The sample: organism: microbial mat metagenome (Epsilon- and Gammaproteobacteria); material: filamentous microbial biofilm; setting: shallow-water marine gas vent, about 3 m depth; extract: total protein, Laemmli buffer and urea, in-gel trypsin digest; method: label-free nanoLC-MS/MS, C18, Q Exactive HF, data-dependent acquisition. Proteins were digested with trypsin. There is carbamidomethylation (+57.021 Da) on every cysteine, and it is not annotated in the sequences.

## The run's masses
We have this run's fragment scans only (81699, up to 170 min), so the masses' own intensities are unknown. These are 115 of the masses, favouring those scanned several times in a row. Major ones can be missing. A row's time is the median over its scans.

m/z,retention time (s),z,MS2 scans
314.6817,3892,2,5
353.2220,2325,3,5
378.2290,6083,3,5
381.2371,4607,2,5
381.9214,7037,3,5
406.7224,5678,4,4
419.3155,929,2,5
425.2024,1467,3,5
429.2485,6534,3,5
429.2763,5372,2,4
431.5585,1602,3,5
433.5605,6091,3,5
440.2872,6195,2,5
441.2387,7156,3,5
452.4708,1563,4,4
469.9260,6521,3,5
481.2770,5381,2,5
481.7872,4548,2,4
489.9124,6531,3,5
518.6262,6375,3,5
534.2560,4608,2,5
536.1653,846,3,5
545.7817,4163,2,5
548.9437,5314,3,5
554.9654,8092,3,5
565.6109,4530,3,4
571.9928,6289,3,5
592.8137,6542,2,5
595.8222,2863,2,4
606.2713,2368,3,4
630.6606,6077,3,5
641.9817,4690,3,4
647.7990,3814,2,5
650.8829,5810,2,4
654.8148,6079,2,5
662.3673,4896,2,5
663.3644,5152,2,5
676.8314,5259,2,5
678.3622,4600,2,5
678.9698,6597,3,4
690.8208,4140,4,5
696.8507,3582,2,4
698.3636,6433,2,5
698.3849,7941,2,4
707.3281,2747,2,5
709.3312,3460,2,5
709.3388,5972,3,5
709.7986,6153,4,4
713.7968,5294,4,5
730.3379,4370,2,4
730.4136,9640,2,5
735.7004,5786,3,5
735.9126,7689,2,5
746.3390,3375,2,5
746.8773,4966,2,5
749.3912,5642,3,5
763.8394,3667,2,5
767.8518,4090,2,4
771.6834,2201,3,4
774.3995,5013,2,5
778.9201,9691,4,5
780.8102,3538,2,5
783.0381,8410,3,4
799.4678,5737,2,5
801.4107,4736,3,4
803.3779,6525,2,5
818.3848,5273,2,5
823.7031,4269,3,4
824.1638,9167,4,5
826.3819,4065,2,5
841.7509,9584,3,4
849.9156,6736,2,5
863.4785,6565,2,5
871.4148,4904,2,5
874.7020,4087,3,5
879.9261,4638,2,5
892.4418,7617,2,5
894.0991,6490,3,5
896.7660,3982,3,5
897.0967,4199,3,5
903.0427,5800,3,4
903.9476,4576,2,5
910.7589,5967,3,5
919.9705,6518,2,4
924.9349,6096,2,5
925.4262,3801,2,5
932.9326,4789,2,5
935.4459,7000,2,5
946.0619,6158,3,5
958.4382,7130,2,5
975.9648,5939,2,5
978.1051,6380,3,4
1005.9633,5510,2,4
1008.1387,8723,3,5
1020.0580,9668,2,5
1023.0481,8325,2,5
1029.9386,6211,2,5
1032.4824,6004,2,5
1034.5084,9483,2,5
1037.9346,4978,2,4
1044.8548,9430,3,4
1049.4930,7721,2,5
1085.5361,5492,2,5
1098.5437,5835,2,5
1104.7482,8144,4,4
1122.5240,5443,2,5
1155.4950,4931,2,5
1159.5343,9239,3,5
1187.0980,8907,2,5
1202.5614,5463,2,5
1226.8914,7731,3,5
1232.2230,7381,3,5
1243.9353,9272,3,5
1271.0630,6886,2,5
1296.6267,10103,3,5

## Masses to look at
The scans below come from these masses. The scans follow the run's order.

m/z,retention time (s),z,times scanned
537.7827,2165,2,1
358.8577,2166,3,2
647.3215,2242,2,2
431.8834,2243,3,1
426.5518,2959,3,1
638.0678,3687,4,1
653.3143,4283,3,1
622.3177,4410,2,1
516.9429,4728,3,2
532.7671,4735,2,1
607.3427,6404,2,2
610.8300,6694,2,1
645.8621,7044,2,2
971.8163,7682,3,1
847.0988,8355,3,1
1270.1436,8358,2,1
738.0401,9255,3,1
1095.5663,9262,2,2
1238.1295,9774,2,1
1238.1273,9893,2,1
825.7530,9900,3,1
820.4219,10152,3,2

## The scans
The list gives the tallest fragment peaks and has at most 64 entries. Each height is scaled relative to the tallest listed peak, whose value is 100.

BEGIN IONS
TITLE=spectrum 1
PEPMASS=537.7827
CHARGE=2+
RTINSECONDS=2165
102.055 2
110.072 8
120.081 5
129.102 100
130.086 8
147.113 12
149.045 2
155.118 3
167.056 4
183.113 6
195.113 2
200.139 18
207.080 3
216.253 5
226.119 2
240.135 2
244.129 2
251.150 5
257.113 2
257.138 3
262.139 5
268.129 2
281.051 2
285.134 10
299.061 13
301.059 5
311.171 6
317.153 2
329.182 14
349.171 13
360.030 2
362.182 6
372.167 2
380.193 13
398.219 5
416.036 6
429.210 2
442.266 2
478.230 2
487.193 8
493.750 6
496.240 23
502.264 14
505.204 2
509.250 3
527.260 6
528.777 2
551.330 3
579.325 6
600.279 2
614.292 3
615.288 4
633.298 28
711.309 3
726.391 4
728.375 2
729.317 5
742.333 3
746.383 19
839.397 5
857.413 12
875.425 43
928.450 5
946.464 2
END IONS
Peptide call: AKEIHFSDK
Probability: 0.99
Peak identities:
mz,ion
102.055,imm(E)
110.072,imm(H)
120.081,imm(F)
129.102,y1-H2O
130.086,y1-NH3
147.113,y1
183.113,b2-NH3
200.139,b2
244.129,y2-H2O
251.150,int. IH
257.138,int. HF-CO
262.139,y2
285.134,int. HF
311.171,b3-H2O
317.153,y5(2+)
329.182,b3
349.171,y3
362.182,int. EIH-H2O
372.167,int. HFS
380.193,int. EIH
398.219,int. IHF
429.210,y7-H2O(2+)
442.266,b4
478.230,y4-H2O
487.193,int. HFSD
493.750,y8-NH3(2+)
496.240,y4
502.264,y8(2+)
527.260,int. EIHF
528.777,p-H2O(2+)
551.330,a5
579.325,b5
615.288,y5-H2O
633.298,y5
726.391,b6
728.375,y6-H2O
746.383,y6
857.413,y7-H2O
875.425,y7
928.450,b8

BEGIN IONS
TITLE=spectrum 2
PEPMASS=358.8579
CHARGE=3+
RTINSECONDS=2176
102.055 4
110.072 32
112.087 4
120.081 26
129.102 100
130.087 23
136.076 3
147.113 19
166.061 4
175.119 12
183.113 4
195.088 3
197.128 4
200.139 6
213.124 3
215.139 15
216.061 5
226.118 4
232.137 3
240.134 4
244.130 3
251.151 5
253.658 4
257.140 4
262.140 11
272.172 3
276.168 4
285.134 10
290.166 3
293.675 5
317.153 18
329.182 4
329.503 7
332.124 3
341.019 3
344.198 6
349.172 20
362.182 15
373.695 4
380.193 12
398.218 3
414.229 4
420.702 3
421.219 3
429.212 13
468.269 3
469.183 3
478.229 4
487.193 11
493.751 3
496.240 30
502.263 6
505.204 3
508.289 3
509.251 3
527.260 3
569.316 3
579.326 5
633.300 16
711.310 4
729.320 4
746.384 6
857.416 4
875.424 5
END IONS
The same neutral mass as scan 1, in a different charge state and at about the same time. The peaks in common include scan 1's y2, y3, y4, y5, y5(2+), y6, y7 and y8(2+).
Peptide call: AKEIHFSDK
Probability: 0.99
Peak identities:
mz,ion
102.055,imm(E)
110.072,imm(H)
120.081,imm(F)
129.102,y1-H2O
130.087,y1-NH3
147.113,y1
183.113,b2-NH3
200.139,b2
213.124,b4-NH3(2+)
244.130,y2-H2O
251.151,int. IH
257.140,int. HF-CO
262.140,y2
285.134,int. HF
290.166,b5(2+)
317.153,y5(2+)
329.182,b3
349.172,y3
362.182,int. EIH-H2O
373.695,y6(2+)
380.193,int. EIH
398.218,int. IHF
429.212,y7-H2O(2+)
478.229,y4-H2O
487.193,int. HFSD
493.751,y8-NH3(2+)
496.240,y4
502.263,y8(2+)
508.289,int. KEIH
527.260,int. EIHF
579.326,b5
633.300,y5
746.384,y6
857.416,y7-H2O
875.424,y7

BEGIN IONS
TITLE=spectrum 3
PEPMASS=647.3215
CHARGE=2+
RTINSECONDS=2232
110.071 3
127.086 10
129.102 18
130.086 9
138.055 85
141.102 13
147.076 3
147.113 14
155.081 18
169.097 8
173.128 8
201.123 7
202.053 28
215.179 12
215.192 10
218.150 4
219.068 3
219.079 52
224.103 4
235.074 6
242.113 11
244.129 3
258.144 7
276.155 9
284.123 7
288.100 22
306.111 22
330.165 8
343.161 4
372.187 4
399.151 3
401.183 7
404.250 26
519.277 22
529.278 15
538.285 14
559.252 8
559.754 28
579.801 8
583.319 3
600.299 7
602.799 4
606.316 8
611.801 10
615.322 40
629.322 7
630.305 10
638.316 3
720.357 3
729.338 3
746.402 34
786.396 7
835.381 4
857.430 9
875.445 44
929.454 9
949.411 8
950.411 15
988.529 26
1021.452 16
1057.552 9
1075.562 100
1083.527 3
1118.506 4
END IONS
Peptide call: AM(ox)SLEVQDKEK
Probability: 0.99
Peak identities:
mz,ion
129.102,y1-H2O
130.086,y1-NH3
147.113,y1
155.081,b2-CH4SO
173.128,int. SL-CO
201.123,int. SL
219.079,b2
235.074,int. M(ox)S
242.113,b3-CH4SO
244.129,int. DK
258.144,y2-H2O
276.155,y2
288.100,b3-H2O
306.111,b3
330.165,int. SLE
343.161,int. VQD
372.187,int. QDK
401.183,b4-H2O
404.250,y3
519.277,y4
529.278,y9-H2O(2+)
538.285,y9(2+)
579.801,y10-CH4SO(2+)
602.799,y10-H2O(2+)
611.801,y10(2+)
615.322,p-CH4SO(2+)
629.322,y5-H2O
630.305,y5-NH3
638.316,p-H2O(2+)
746.402,y6
857.430,y7-H2O
875.445,y7
988.529,y8
1057.552,y9-H2O
1075.562,y9
1083.527,b10-CH4SO

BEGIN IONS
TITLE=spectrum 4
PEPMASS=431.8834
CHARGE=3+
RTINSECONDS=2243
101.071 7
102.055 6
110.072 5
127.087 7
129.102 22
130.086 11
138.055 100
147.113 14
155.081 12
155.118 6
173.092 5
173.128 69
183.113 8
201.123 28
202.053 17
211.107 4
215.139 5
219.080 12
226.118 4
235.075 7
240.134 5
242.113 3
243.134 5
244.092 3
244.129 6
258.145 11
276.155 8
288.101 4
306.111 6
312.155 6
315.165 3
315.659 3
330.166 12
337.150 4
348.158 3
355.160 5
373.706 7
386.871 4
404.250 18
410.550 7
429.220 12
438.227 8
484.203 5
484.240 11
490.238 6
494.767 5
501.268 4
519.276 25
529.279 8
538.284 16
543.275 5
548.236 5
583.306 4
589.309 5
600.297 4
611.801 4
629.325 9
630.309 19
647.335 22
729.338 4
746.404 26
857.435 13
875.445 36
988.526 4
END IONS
The same neutral mass as scan 3, at another charge and at about the same time. The peaks in common include that scan's y2, y3, y4, y6, y7, y8, y9(2+) and y10(2+).
Peptide call: AM(ox)SLEVQDKEK
Probability: 0.99
Peak identities:
mz,ion
101.071,imm(Q)
102.055,imm(E)
129.102,y1-H2O
130.086,y1-NH3
147.113,y1
155.081,b2-CH4SO
173.128,int. SL-CO
183.113,int. SL-H2O
201.123,int. SL
215.139,int. LE-CO
219.080,b2
235.075,int. M(ox)S
242.113,b3-CH4SO
243.134,int. LE
244.092,int. QD
244.129,int. DK
258.145,y2-H2O
276.155,y2
288.101,b3-H2O
306.111,b3
312.155,int. SLE-H2O
315.165,y5-H2O(2+)
315.659,y5-NH3(2+)
330.166,int. SLE
348.158,int. M(ox)SL
373.706,y6(2+)
404.250,y3
410.550,p-CH4SO(3+)
429.220,y7-H2O(2+)
438.227,y7(2+)
484.240,b5-CH4SO
494.767,y8(2+)
501.268,y4-H2O
519.276,y4
529.279,y9-H2O(2+)
538.284,y9(2+)
548.236,b5
583.306,b6-CH4SO
611.801,y10(2+)
629.325,y5-H2O
630.309,y5-NH3
647.335,y5
746.404,y6
857.435,y7-H2O
875.445,y7
988.526,y8

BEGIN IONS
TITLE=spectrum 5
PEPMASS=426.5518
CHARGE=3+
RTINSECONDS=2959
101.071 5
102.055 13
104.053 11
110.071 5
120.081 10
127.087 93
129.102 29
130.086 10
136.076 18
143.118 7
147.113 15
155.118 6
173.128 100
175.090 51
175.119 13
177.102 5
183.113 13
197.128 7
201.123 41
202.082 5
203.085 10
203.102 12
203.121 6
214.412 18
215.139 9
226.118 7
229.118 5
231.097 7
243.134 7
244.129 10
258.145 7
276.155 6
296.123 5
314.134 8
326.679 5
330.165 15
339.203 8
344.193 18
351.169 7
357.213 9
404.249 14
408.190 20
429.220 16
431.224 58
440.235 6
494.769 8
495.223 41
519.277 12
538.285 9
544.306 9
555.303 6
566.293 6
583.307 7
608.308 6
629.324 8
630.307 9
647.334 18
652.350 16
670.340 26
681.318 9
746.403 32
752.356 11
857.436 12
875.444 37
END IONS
Against scan 4, the neutral mass is about 15.99 Da lighter. Shared peaks include that scan's y2, y3, y4, y5, y6, y7, y8(2+) and y9(2+). Shifted by that mass: scan 4's b2 to 203.085.
Peptide call: AMSLEVQDKEK
Probability: 0.99
Peak identities:
mz,ion
101.071,imm(Q)
102.055,imm(E)
104.053,imm(M)
129.102,y1-H2O
130.086,y1-NH3
147.113,y1
175.090,a2
203.085,b2
258.145,y2-H2O
276.155,y2
330.165,int. SLE
404.249,y3
429.220,y7-H2O(2+)
494.769,y8(2+)
519.277,y4
538.285,y9(2+)
629.324,y5-H2O
630.307,y5-NH3
647.334,y5
746.403,y6
857.436,y7-H2O
875.444,y7

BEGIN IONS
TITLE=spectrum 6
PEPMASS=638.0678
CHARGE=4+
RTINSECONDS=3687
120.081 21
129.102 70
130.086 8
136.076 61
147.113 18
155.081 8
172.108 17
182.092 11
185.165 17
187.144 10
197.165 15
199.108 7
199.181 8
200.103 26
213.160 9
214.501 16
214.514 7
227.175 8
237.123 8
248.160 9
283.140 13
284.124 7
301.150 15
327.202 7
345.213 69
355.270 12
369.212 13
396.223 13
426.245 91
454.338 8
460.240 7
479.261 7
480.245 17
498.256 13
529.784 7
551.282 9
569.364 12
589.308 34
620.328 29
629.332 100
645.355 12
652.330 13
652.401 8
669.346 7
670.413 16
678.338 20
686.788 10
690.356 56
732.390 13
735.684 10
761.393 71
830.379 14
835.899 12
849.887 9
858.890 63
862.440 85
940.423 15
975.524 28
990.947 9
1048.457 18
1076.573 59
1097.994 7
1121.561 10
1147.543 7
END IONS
Peptide call: KIIVDTYGGSCPHGGGAFSGKDPTK
Probability: 0.99
Peak identities:
mz,ion
120.081,imm(F)
129.102,y1-H2O
130.086,y1-NH3
136.076,imm(Y)
147.113,y1
248.160,y2
327.202,y3-H2O
345.213,y3
355.270,b3
454.338,b4
460.240,y4
569.364,b5
645.355,y6
652.401,b6-H2O
670.413,b6
678.338,y14(2+)
732.390,y7
735.684,b22(3+)
830.379,y17(2+)
835.899,b17(2+)
849.887,y18-H2O(2+)
858.890,y18(2+)
940.423,y19(2+)
990.947,y20(2+)
1048.457,y21(2+)
1097.994,y22(2+)
1121.561,y12
Probable second peptide in the scan: QATLTATYPPGR, 2+, precursor 638.34. Ions: b2 200.103, b3 301.150, y4 426.245, y5 589.308, y6 690.356, y7 761.393, y8 862.440, y9 975.524, y10 1076.573

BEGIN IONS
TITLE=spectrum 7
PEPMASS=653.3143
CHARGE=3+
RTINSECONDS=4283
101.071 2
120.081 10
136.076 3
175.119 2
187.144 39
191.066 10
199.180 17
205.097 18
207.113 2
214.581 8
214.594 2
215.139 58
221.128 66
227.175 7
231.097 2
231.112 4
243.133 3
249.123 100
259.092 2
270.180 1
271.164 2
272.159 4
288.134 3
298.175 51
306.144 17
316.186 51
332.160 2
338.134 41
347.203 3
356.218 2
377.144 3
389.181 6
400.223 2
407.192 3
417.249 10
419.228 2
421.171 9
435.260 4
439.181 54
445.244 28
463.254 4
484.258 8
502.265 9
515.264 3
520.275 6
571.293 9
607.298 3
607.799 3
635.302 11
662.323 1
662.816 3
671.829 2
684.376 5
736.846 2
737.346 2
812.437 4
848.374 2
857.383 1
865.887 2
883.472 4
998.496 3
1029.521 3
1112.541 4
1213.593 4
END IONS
Peptide call: no confident match

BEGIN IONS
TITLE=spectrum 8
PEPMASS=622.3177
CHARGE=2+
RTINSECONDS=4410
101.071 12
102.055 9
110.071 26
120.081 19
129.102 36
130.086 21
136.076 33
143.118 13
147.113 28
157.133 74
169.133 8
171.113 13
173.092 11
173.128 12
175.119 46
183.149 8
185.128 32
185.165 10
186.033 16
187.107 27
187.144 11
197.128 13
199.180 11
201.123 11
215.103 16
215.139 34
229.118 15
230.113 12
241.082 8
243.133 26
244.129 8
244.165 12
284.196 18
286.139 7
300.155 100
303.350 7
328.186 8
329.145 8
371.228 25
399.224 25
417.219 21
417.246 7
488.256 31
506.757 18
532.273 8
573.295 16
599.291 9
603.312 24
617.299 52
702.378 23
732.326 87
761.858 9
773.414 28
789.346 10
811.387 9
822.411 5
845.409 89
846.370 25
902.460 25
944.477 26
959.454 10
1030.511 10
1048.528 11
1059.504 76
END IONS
Peptide call: AIDVIDEAGANR
Probability: 0.99
Peak identities:
mz,ion
102.055,imm(E)
157.133,a2
175.119,y1
185.128,b2
187.107,int. DV-CO
201.123,int. ID-CO
215.103,int. DV
229.118,int. ID
300.155,b3
328.186,int. IDV
329.145,int. EAGA
371.228,a4
399.224,b4
417.219,y4
488.256,y5
599.291,y6-H2O
617.299,y6
732.326,y7
845.409,y8
944.477,y9
1059.504,y10

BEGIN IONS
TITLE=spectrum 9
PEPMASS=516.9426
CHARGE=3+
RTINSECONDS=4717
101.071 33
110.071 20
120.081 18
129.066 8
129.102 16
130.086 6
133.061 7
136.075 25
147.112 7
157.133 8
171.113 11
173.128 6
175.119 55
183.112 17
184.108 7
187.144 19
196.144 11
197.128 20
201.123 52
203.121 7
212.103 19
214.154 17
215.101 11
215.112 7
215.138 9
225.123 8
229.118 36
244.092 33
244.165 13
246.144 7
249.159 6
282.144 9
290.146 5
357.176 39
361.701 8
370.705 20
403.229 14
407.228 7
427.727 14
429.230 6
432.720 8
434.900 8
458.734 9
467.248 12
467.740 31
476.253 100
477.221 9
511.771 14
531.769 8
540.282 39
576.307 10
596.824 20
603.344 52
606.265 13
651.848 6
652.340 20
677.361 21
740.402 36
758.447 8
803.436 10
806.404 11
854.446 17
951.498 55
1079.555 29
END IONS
Peptide call: LDQIGAPNHSILDR
Probability: 0.99
Peak identities:
mz,ion
101.071,imm(Q)
110.071,imm(H)
129.066,int. GA
171.113,int. IG
175.119,y1
184.108,int. PN-CO
201.123,a2
212.103,int. PN
229.118,b2
244.092,int. DQ
290.146,y2
357.176,b3
361.701,y6-H2O(2+)
370.705,y6(2+)
403.229,y3
427.727,y7(2+)
467.248,y8-H2O(2+)
467.740,y8-NH3(2+)
476.253,y8(2+)
511.771,y9(2+)
531.769,y10-NH3(2+)
540.282,y10(2+)
596.824,y11(2+)
603.344,y5
651.848,y12-H2O(2+)
652.340,y12-NH3(2+)
677.361,b7-H2O
740.402,y6
854.446,y7
951.498,y8
1079.555,y10

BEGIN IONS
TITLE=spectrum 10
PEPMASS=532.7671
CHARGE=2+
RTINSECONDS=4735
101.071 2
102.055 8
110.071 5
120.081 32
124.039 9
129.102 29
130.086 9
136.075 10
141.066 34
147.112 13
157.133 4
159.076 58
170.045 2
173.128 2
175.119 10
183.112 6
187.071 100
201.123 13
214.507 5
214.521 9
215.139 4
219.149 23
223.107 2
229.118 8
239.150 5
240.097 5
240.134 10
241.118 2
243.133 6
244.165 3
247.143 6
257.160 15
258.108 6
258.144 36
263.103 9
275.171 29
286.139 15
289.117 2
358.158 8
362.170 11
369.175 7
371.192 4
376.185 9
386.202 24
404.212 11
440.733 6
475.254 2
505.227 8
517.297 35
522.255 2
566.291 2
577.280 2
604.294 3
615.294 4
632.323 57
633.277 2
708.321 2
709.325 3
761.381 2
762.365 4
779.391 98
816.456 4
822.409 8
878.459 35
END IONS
Peptide call: GEVFDLEQK
Probability: 0.99
Peak identities:
mz,ion
101.071,imm(Q)
102.055,imm(E)
120.081,imm(F)
129.102,y1-H2O
130.086,y1-NH3
147.112,y1
159.076,a2
187.071,b2
201.123,int. EV-CO
215.139,int. LE-CO
219.149,int. VF-CO
229.118,int. EV
240.097,int. EQ-H2O
243.133,int. LE
247.143,int. VF
257.160,y2-H2O
258.108,int. EQ
258.144,a3
263.103,int. FD
275.171,y2
286.139,b3
358.158,int. DLE
362.170,int. VFD
371.192,int. LEQ
376.185,int. EVF
386.202,y3-H2O
404.212,y3
475.254,int. VFDL
505.227,int. FDLE
517.297,y4
615.294,y5-NH3
632.323,y5
761.381,y6-H2O
762.365,y6-NH3
779.391,y6
878.459,y7

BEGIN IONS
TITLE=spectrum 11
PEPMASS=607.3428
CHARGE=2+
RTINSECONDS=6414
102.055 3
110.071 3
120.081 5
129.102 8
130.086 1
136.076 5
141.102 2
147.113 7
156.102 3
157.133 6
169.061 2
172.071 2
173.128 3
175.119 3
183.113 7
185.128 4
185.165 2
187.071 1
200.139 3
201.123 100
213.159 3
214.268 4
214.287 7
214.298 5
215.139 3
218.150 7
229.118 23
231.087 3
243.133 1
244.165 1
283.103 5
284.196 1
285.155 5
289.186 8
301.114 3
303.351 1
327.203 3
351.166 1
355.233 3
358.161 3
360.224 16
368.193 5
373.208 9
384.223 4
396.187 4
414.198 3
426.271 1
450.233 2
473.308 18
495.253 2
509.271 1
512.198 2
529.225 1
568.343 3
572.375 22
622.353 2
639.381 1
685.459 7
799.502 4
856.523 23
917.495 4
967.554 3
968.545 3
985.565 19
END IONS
Peptide call: none found

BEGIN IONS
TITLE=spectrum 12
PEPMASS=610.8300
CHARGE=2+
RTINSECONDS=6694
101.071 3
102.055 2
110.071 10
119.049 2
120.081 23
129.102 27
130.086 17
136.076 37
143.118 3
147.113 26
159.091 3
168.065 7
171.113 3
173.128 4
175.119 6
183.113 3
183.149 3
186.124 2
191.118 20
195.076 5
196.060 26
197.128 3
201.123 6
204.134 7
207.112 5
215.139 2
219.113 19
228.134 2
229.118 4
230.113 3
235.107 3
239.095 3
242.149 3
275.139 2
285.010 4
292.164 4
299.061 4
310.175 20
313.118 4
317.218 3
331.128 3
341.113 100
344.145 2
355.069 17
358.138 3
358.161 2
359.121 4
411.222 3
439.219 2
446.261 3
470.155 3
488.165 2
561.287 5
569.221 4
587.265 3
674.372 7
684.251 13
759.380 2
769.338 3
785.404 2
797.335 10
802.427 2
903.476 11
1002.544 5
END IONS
Peptide call: unassigned

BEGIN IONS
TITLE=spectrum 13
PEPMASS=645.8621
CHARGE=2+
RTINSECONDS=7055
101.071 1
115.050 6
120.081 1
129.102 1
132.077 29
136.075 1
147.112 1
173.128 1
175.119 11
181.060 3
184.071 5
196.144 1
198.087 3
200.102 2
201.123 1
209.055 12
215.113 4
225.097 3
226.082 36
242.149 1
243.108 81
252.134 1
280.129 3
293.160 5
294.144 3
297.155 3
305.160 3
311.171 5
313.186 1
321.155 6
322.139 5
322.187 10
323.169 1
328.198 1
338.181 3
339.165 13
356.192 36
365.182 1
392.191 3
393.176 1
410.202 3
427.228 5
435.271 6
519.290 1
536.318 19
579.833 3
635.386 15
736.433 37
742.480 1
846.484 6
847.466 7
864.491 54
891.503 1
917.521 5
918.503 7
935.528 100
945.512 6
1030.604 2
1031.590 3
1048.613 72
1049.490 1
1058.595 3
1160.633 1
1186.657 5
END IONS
Peptide call: NQLAQTVTIFR
Probability: 0.99
Peak identities:
mz,ion
101.071,imm(Q)
120.081,imm(F)
173.128,int. TV-CO
175.119,y1
200.102,int. AQ
201.123,int. TV
215.113,a2
225.097,b2-H2O
226.082,b2-NH3
242.149,int. QL
243.108,b2
305.160,y2-NH3
313.186,int. QLA
322.187,y2
328.198,a3
338.181,b3-H2O
339.165,b3-NH3
356.192,b3
410.202,b4-NH3
427.228,b4
435.271,y3
519.290,y4-NH3
536.318,y4
579.833,y10-H2O(2+)
635.386,y5
736.433,y6
846.484,y7-H2O
847.466,y7-NH3
864.491,y7
917.521,y8-H2O
918.503,y8-NH3
935.528,y8
1030.604,y9-H2O
1031.590,y9-NH3
1048.613,y9

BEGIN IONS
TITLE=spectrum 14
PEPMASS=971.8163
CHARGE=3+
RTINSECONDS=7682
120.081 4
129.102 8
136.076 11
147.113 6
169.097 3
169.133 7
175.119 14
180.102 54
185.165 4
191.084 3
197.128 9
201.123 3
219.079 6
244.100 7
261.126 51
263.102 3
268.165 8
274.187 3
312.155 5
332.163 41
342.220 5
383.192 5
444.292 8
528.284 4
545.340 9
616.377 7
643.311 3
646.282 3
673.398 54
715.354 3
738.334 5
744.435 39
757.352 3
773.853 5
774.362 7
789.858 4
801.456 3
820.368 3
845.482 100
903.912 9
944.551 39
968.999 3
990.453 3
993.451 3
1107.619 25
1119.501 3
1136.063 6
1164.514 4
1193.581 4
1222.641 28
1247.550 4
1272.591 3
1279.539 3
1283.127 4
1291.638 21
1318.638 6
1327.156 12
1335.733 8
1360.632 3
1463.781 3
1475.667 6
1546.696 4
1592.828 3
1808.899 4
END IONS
Peptide call: IM(ox)APVDN(deam)GYKTDEQLEFVTAGATGLVR isolated at M+1
Probability: 0.40
Runners-up: IM(ox)APVDNGYKTDEQ(deam)LEFVTAGATGLVR isolated at M+1 (0.30); IM(ox)APVDNGYKTDEQLEFVTAGATGLVR isolated at M+2 (0.20)
Peak identities (best match):
mz,ion
120.081,imm(F)
136.076,imm(Y)
169.097,int. AP
175.119,y1
191.084,int. M(ox)A-CO
197.128,b2-CH4SO
201.123,int. VT
219.079,int. M(ox)A
261.126,b2
268.165,b3-CH4SO
274.187,y2
312.155,int. PVD
332.163,b3
383.192,int. APVD
444.292,y4
528.284,b5
545.340,y5
616.377,y6
643.311,b6
673.398,y7
744.435,y8
845.482,y9
944.551,y10

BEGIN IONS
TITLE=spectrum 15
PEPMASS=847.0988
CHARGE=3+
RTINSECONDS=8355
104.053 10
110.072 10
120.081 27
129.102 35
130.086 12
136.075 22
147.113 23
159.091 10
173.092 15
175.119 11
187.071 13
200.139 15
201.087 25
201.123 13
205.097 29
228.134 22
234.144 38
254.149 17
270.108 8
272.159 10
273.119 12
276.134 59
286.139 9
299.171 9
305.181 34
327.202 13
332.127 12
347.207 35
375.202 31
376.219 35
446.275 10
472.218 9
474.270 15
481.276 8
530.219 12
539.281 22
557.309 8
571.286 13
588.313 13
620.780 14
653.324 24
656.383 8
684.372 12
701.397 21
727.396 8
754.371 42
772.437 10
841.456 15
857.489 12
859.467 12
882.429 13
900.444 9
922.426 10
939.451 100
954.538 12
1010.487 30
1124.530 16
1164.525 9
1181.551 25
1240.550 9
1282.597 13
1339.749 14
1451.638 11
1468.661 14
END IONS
Peptide call: FGAVVNIASIVGETGNAGQTNYAASK
Probability: 0.99
Peak identities:
mz,ion
120.081,imm(F)
129.102,y1-H2O
130.086,y1-NH3
136.075,imm(Y)
147.113,y1
187.071,int. GE
200.139,int. NI-CO
201.123,int. SI
205.097,b2
228.134,int. NI
234.144,y2
254.149,int. IAS-H2O
272.159,int. IAS
273.119,int. TGN
276.134,b3
286.139,int. VGE
299.171,int. NIA
305.181,y3
327.202,int. VNI
347.207,a4
375.202,b4
376.219,y4
446.275,a5
474.270,b5
539.281,y5
571.286,b6-NH3
588.313,b6
653.324,y6
684.372,b7-NH3
701.397,b7
754.371,y7
772.437,b8
841.456,b9-H2O
859.467,b9
882.429,y8
922.426,y9-NH3
939.451,y9
954.538,b10-H2O
1010.487,y10
1124.530,y11
1164.525,y12-NH3
1181.551,y12
1282.597,y13
1451.638,y15-NH3
1468.661,y15

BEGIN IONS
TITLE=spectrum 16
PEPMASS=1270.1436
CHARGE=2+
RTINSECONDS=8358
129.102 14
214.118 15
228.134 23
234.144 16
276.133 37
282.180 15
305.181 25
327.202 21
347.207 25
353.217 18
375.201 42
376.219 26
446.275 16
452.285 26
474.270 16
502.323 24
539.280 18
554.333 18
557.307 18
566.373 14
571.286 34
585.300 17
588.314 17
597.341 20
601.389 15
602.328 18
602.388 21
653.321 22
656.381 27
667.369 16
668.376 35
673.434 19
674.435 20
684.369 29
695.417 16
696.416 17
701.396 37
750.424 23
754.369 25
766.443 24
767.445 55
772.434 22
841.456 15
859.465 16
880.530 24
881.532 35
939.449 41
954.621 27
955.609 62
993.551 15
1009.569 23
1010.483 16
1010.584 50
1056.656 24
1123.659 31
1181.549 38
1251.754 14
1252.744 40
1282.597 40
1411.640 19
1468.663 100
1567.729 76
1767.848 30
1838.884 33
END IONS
Same neutral mass as scan 15, in a different charge state and at about the same time. Shared peaks include that scan's y5, y6, y7, y9, y10, y12, y13 and y15.
Peptide call: FGAVVNIASIVGETGNAGQTNYAASK
Probability: 0.99
Peak identities:
mz,ion
129.102,y1-H2O
214.118,int. VN
228.134,int. NI
234.144,y2
276.133,b3
305.181,y3
327.202,int. VNI
347.207,a4
375.201,b4
376.219,y4
446.275,a5
474.270,b5
539.280,y5
571.286,b6-NH3
588.314,b6
653.321,y6
684.369,b7-NH3
701.396,b7
754.369,y7
772.434,b8
841.456,b9-H2O
859.465,b9
939.449,y9
1010.483,y10
1181.549,y12
1282.597,y13
1411.640,y14
1468.663,y15
1567.729,y16
1767.848,y18
1838.884,y19

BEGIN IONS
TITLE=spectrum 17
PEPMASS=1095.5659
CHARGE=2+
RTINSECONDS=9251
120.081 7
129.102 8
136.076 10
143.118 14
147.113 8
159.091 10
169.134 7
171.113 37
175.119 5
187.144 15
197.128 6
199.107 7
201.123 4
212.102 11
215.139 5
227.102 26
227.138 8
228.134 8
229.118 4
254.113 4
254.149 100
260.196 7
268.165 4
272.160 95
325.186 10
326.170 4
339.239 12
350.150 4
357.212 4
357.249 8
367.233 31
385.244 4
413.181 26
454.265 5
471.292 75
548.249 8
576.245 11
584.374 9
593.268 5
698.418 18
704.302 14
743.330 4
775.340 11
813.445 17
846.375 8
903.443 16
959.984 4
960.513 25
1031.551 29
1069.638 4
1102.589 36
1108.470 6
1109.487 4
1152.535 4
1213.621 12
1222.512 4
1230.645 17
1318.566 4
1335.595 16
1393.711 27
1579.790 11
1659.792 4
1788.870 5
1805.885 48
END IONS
Peptide call: AVTIPEWYQAAFDNLPNLK
Probability: 0.99
Peak identities:
mz,ion
120.081,imm(F)
129.102,y1-H2O
136.076,imm(Y)
143.118,a2
147.113,y1
159.091,imm(W)
171.113,b2
187.144,int. TI-CO
197.128,int. TI-H2O
199.107,int. PE-CO
201.123,int. VT
212.102,int. PN
215.139,int. TI
227.102,int. PE
228.134,int. NL
254.149,b3-H2O
260.196,y2
272.160,b3
325.186,int. NLP
350.150,int. WY
357.212,y3-NH3
357.249,a4
367.233,b4-H2O
385.244,b4
413.181,int. PEW
454.265,y4-NH3
471.292,y4
576.245,int. PEWY
584.374,y5
698.418,y6
704.302,int. PEWYQ
775.340,int. PEWYQA
813.445,y7
903.443,y15(2+)
959.984,y16(2+)
960.513,y8
1031.551,y9
1102.589,y10
1213.621,y11-NH3
1230.645,y11
1393.711,y12
1579.790,y13
1788.870,y15-NH3
1805.885,y15

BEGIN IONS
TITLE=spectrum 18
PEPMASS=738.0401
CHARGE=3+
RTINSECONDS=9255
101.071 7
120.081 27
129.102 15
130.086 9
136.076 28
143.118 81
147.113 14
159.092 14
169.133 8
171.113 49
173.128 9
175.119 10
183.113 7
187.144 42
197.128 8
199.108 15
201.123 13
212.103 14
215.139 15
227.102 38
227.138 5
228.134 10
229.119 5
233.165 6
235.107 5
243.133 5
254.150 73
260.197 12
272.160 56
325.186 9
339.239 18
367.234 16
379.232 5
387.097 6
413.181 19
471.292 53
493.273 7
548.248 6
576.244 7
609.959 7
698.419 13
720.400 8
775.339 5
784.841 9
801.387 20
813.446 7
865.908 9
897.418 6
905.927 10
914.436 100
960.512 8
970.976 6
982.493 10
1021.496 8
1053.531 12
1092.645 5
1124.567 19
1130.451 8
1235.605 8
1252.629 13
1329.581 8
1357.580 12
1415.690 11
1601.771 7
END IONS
Compared with scan 17, this peptide measures about 21.98 Da heavier. The peaks in common include scan 17's b2, b3, y1, y2, y4 and y6. Shifted by that mass: that scan's y8 to 982.493, y9 to 1053.531, y10 to 1124.567, y11 to 1252.629, y12 to 1415.690.
Peptide call: AVTIPEWYQAAFDNLPNLK plus a sodium ion in place of a proton (+21.982 Da), site not determined
Probability: 0.90
Peak identities:
mz,ion
101.071,imm(Q)
120.081,imm(F)
129.102,y1-H2O
130.086,y1-NH3
136.076,imm(Y)
143.118,a2
147.113,y1
159.092,imm(W)
171.113,b2
173.128,int. VT-CO
183.113,int. VT-H2O
187.144,int. TI-CO
197.128,int. TI-H2O
199.108,int. PE-CO
201.123,int. VT
212.103,int. PN
215.139,int. TI
227.102,int. PE
228.134,int. NL
254.150,b3-H2O
260.197,y2
272.160,b3
325.186,int. NLP
367.234,b4-H2O
413.181,int. PEW
471.292,y4
576.244,int. PEWY
698.419,y6
775.339,int. PEWYQA
801.387,y13(2+)
865.908,y14(2+)
905.927,y15-NH3(2+)
914.436,y15(2+)
970.976,y16(2+)
982.493,y8
1021.496,y17(2+)
1053.531,y9
1124.567,y10
1235.605,y11-NH3
1252.629,y11
1415.690,y12
1601.771,y13

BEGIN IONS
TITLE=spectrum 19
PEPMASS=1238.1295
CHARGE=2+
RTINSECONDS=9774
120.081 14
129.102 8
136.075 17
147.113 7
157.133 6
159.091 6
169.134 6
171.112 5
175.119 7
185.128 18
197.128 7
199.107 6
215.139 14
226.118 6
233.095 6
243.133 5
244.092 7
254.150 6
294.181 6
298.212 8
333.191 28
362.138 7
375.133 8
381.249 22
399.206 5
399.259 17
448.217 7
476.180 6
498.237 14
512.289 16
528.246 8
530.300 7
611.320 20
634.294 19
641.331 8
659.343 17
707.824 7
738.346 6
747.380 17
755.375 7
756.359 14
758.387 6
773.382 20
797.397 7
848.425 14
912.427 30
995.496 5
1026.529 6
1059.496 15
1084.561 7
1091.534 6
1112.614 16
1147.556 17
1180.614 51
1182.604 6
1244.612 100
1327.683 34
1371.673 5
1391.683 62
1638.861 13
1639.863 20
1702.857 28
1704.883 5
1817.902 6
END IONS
Peptide call: unidentified

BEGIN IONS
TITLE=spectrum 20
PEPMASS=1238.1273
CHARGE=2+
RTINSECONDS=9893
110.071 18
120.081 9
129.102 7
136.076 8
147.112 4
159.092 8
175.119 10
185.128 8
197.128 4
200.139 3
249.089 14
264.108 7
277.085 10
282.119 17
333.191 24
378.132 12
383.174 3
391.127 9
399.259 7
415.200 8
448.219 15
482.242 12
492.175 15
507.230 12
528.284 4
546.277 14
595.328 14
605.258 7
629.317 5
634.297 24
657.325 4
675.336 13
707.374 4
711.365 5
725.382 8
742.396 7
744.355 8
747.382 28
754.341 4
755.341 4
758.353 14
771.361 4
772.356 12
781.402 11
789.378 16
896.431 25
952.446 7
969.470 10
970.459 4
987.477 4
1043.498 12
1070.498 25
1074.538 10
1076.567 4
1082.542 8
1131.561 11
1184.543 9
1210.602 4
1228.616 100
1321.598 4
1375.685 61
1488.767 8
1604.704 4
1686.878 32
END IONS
Peptide call: none found

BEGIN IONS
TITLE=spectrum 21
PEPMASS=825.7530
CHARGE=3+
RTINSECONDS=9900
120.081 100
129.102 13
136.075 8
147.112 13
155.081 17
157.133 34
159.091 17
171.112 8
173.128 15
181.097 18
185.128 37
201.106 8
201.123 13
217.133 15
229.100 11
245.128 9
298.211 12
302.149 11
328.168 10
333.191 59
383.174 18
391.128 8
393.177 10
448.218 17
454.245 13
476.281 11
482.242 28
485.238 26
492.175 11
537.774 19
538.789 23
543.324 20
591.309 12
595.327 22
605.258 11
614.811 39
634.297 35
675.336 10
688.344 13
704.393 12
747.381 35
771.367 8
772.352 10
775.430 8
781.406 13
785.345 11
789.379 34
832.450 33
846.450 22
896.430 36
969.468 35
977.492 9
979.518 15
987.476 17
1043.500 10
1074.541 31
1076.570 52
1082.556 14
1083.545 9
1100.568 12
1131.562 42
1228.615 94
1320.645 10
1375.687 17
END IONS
Peptide call: no confident match

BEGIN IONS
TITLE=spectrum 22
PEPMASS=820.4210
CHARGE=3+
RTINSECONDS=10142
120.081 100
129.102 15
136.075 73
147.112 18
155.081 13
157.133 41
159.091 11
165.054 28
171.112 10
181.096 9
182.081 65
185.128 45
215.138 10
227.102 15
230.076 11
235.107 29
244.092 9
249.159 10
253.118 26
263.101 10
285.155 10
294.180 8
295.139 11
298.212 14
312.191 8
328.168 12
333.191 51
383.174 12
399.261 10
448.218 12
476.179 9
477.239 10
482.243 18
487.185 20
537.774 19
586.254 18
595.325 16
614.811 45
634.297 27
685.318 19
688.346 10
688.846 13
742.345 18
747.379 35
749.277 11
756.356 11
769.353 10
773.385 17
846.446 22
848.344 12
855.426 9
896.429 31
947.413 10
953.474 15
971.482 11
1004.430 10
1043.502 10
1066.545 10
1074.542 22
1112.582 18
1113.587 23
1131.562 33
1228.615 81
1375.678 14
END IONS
Peptide call: no reliable match

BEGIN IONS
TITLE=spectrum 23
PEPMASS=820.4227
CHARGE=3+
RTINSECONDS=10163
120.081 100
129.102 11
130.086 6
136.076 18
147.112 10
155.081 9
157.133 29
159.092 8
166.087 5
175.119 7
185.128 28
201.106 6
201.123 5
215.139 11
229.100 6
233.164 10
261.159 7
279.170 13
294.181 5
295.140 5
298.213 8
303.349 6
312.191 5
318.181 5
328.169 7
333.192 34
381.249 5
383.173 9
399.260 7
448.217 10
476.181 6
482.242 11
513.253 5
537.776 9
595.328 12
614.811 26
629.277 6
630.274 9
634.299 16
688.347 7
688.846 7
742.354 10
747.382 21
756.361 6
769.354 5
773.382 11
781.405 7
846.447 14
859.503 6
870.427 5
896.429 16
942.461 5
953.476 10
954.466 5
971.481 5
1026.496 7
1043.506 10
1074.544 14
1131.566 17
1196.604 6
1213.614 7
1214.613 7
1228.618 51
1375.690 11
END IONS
Peptide call: unassigned

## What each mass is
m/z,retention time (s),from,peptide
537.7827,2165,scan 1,AKEIHFSDK
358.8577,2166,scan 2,AKEIHFSDK
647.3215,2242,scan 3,AM(ox)SLEVQDKEK
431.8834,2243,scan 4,AM(ox)SLEVQDKEK
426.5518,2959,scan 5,AMSLEVQDKEK
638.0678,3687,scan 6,KIIVDTYGGSCPHGGGAFSGKDPTK
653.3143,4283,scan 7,unassigned
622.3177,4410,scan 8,AIDVIDEAGANR
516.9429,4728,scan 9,LDQIGAPNHSILDR
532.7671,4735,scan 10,GEVFDLEQK
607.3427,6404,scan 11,unassigned
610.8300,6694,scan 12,unassigned
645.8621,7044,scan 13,NQLAQTVTIFR
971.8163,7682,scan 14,IM(ox)APVDN(deam)GYKTDEQLEFVTAGATGLVR isolated at M+1 (uncertain)
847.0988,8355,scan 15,FGAVVNIASIVGETGNAGQTNYAASK
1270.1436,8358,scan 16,FGAVVNIASIVGETGNAGQTNYAASK
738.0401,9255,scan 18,AVTIPEWYQAAFDNLPNLK + a sodium ion in place of a proton (+21.982 Da) (site open)
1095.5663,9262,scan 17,AVTIPEWYQAAFDNLPNLK
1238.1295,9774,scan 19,unassigned
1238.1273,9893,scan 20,unassigned
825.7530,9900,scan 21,unassigned
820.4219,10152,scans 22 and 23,unassigned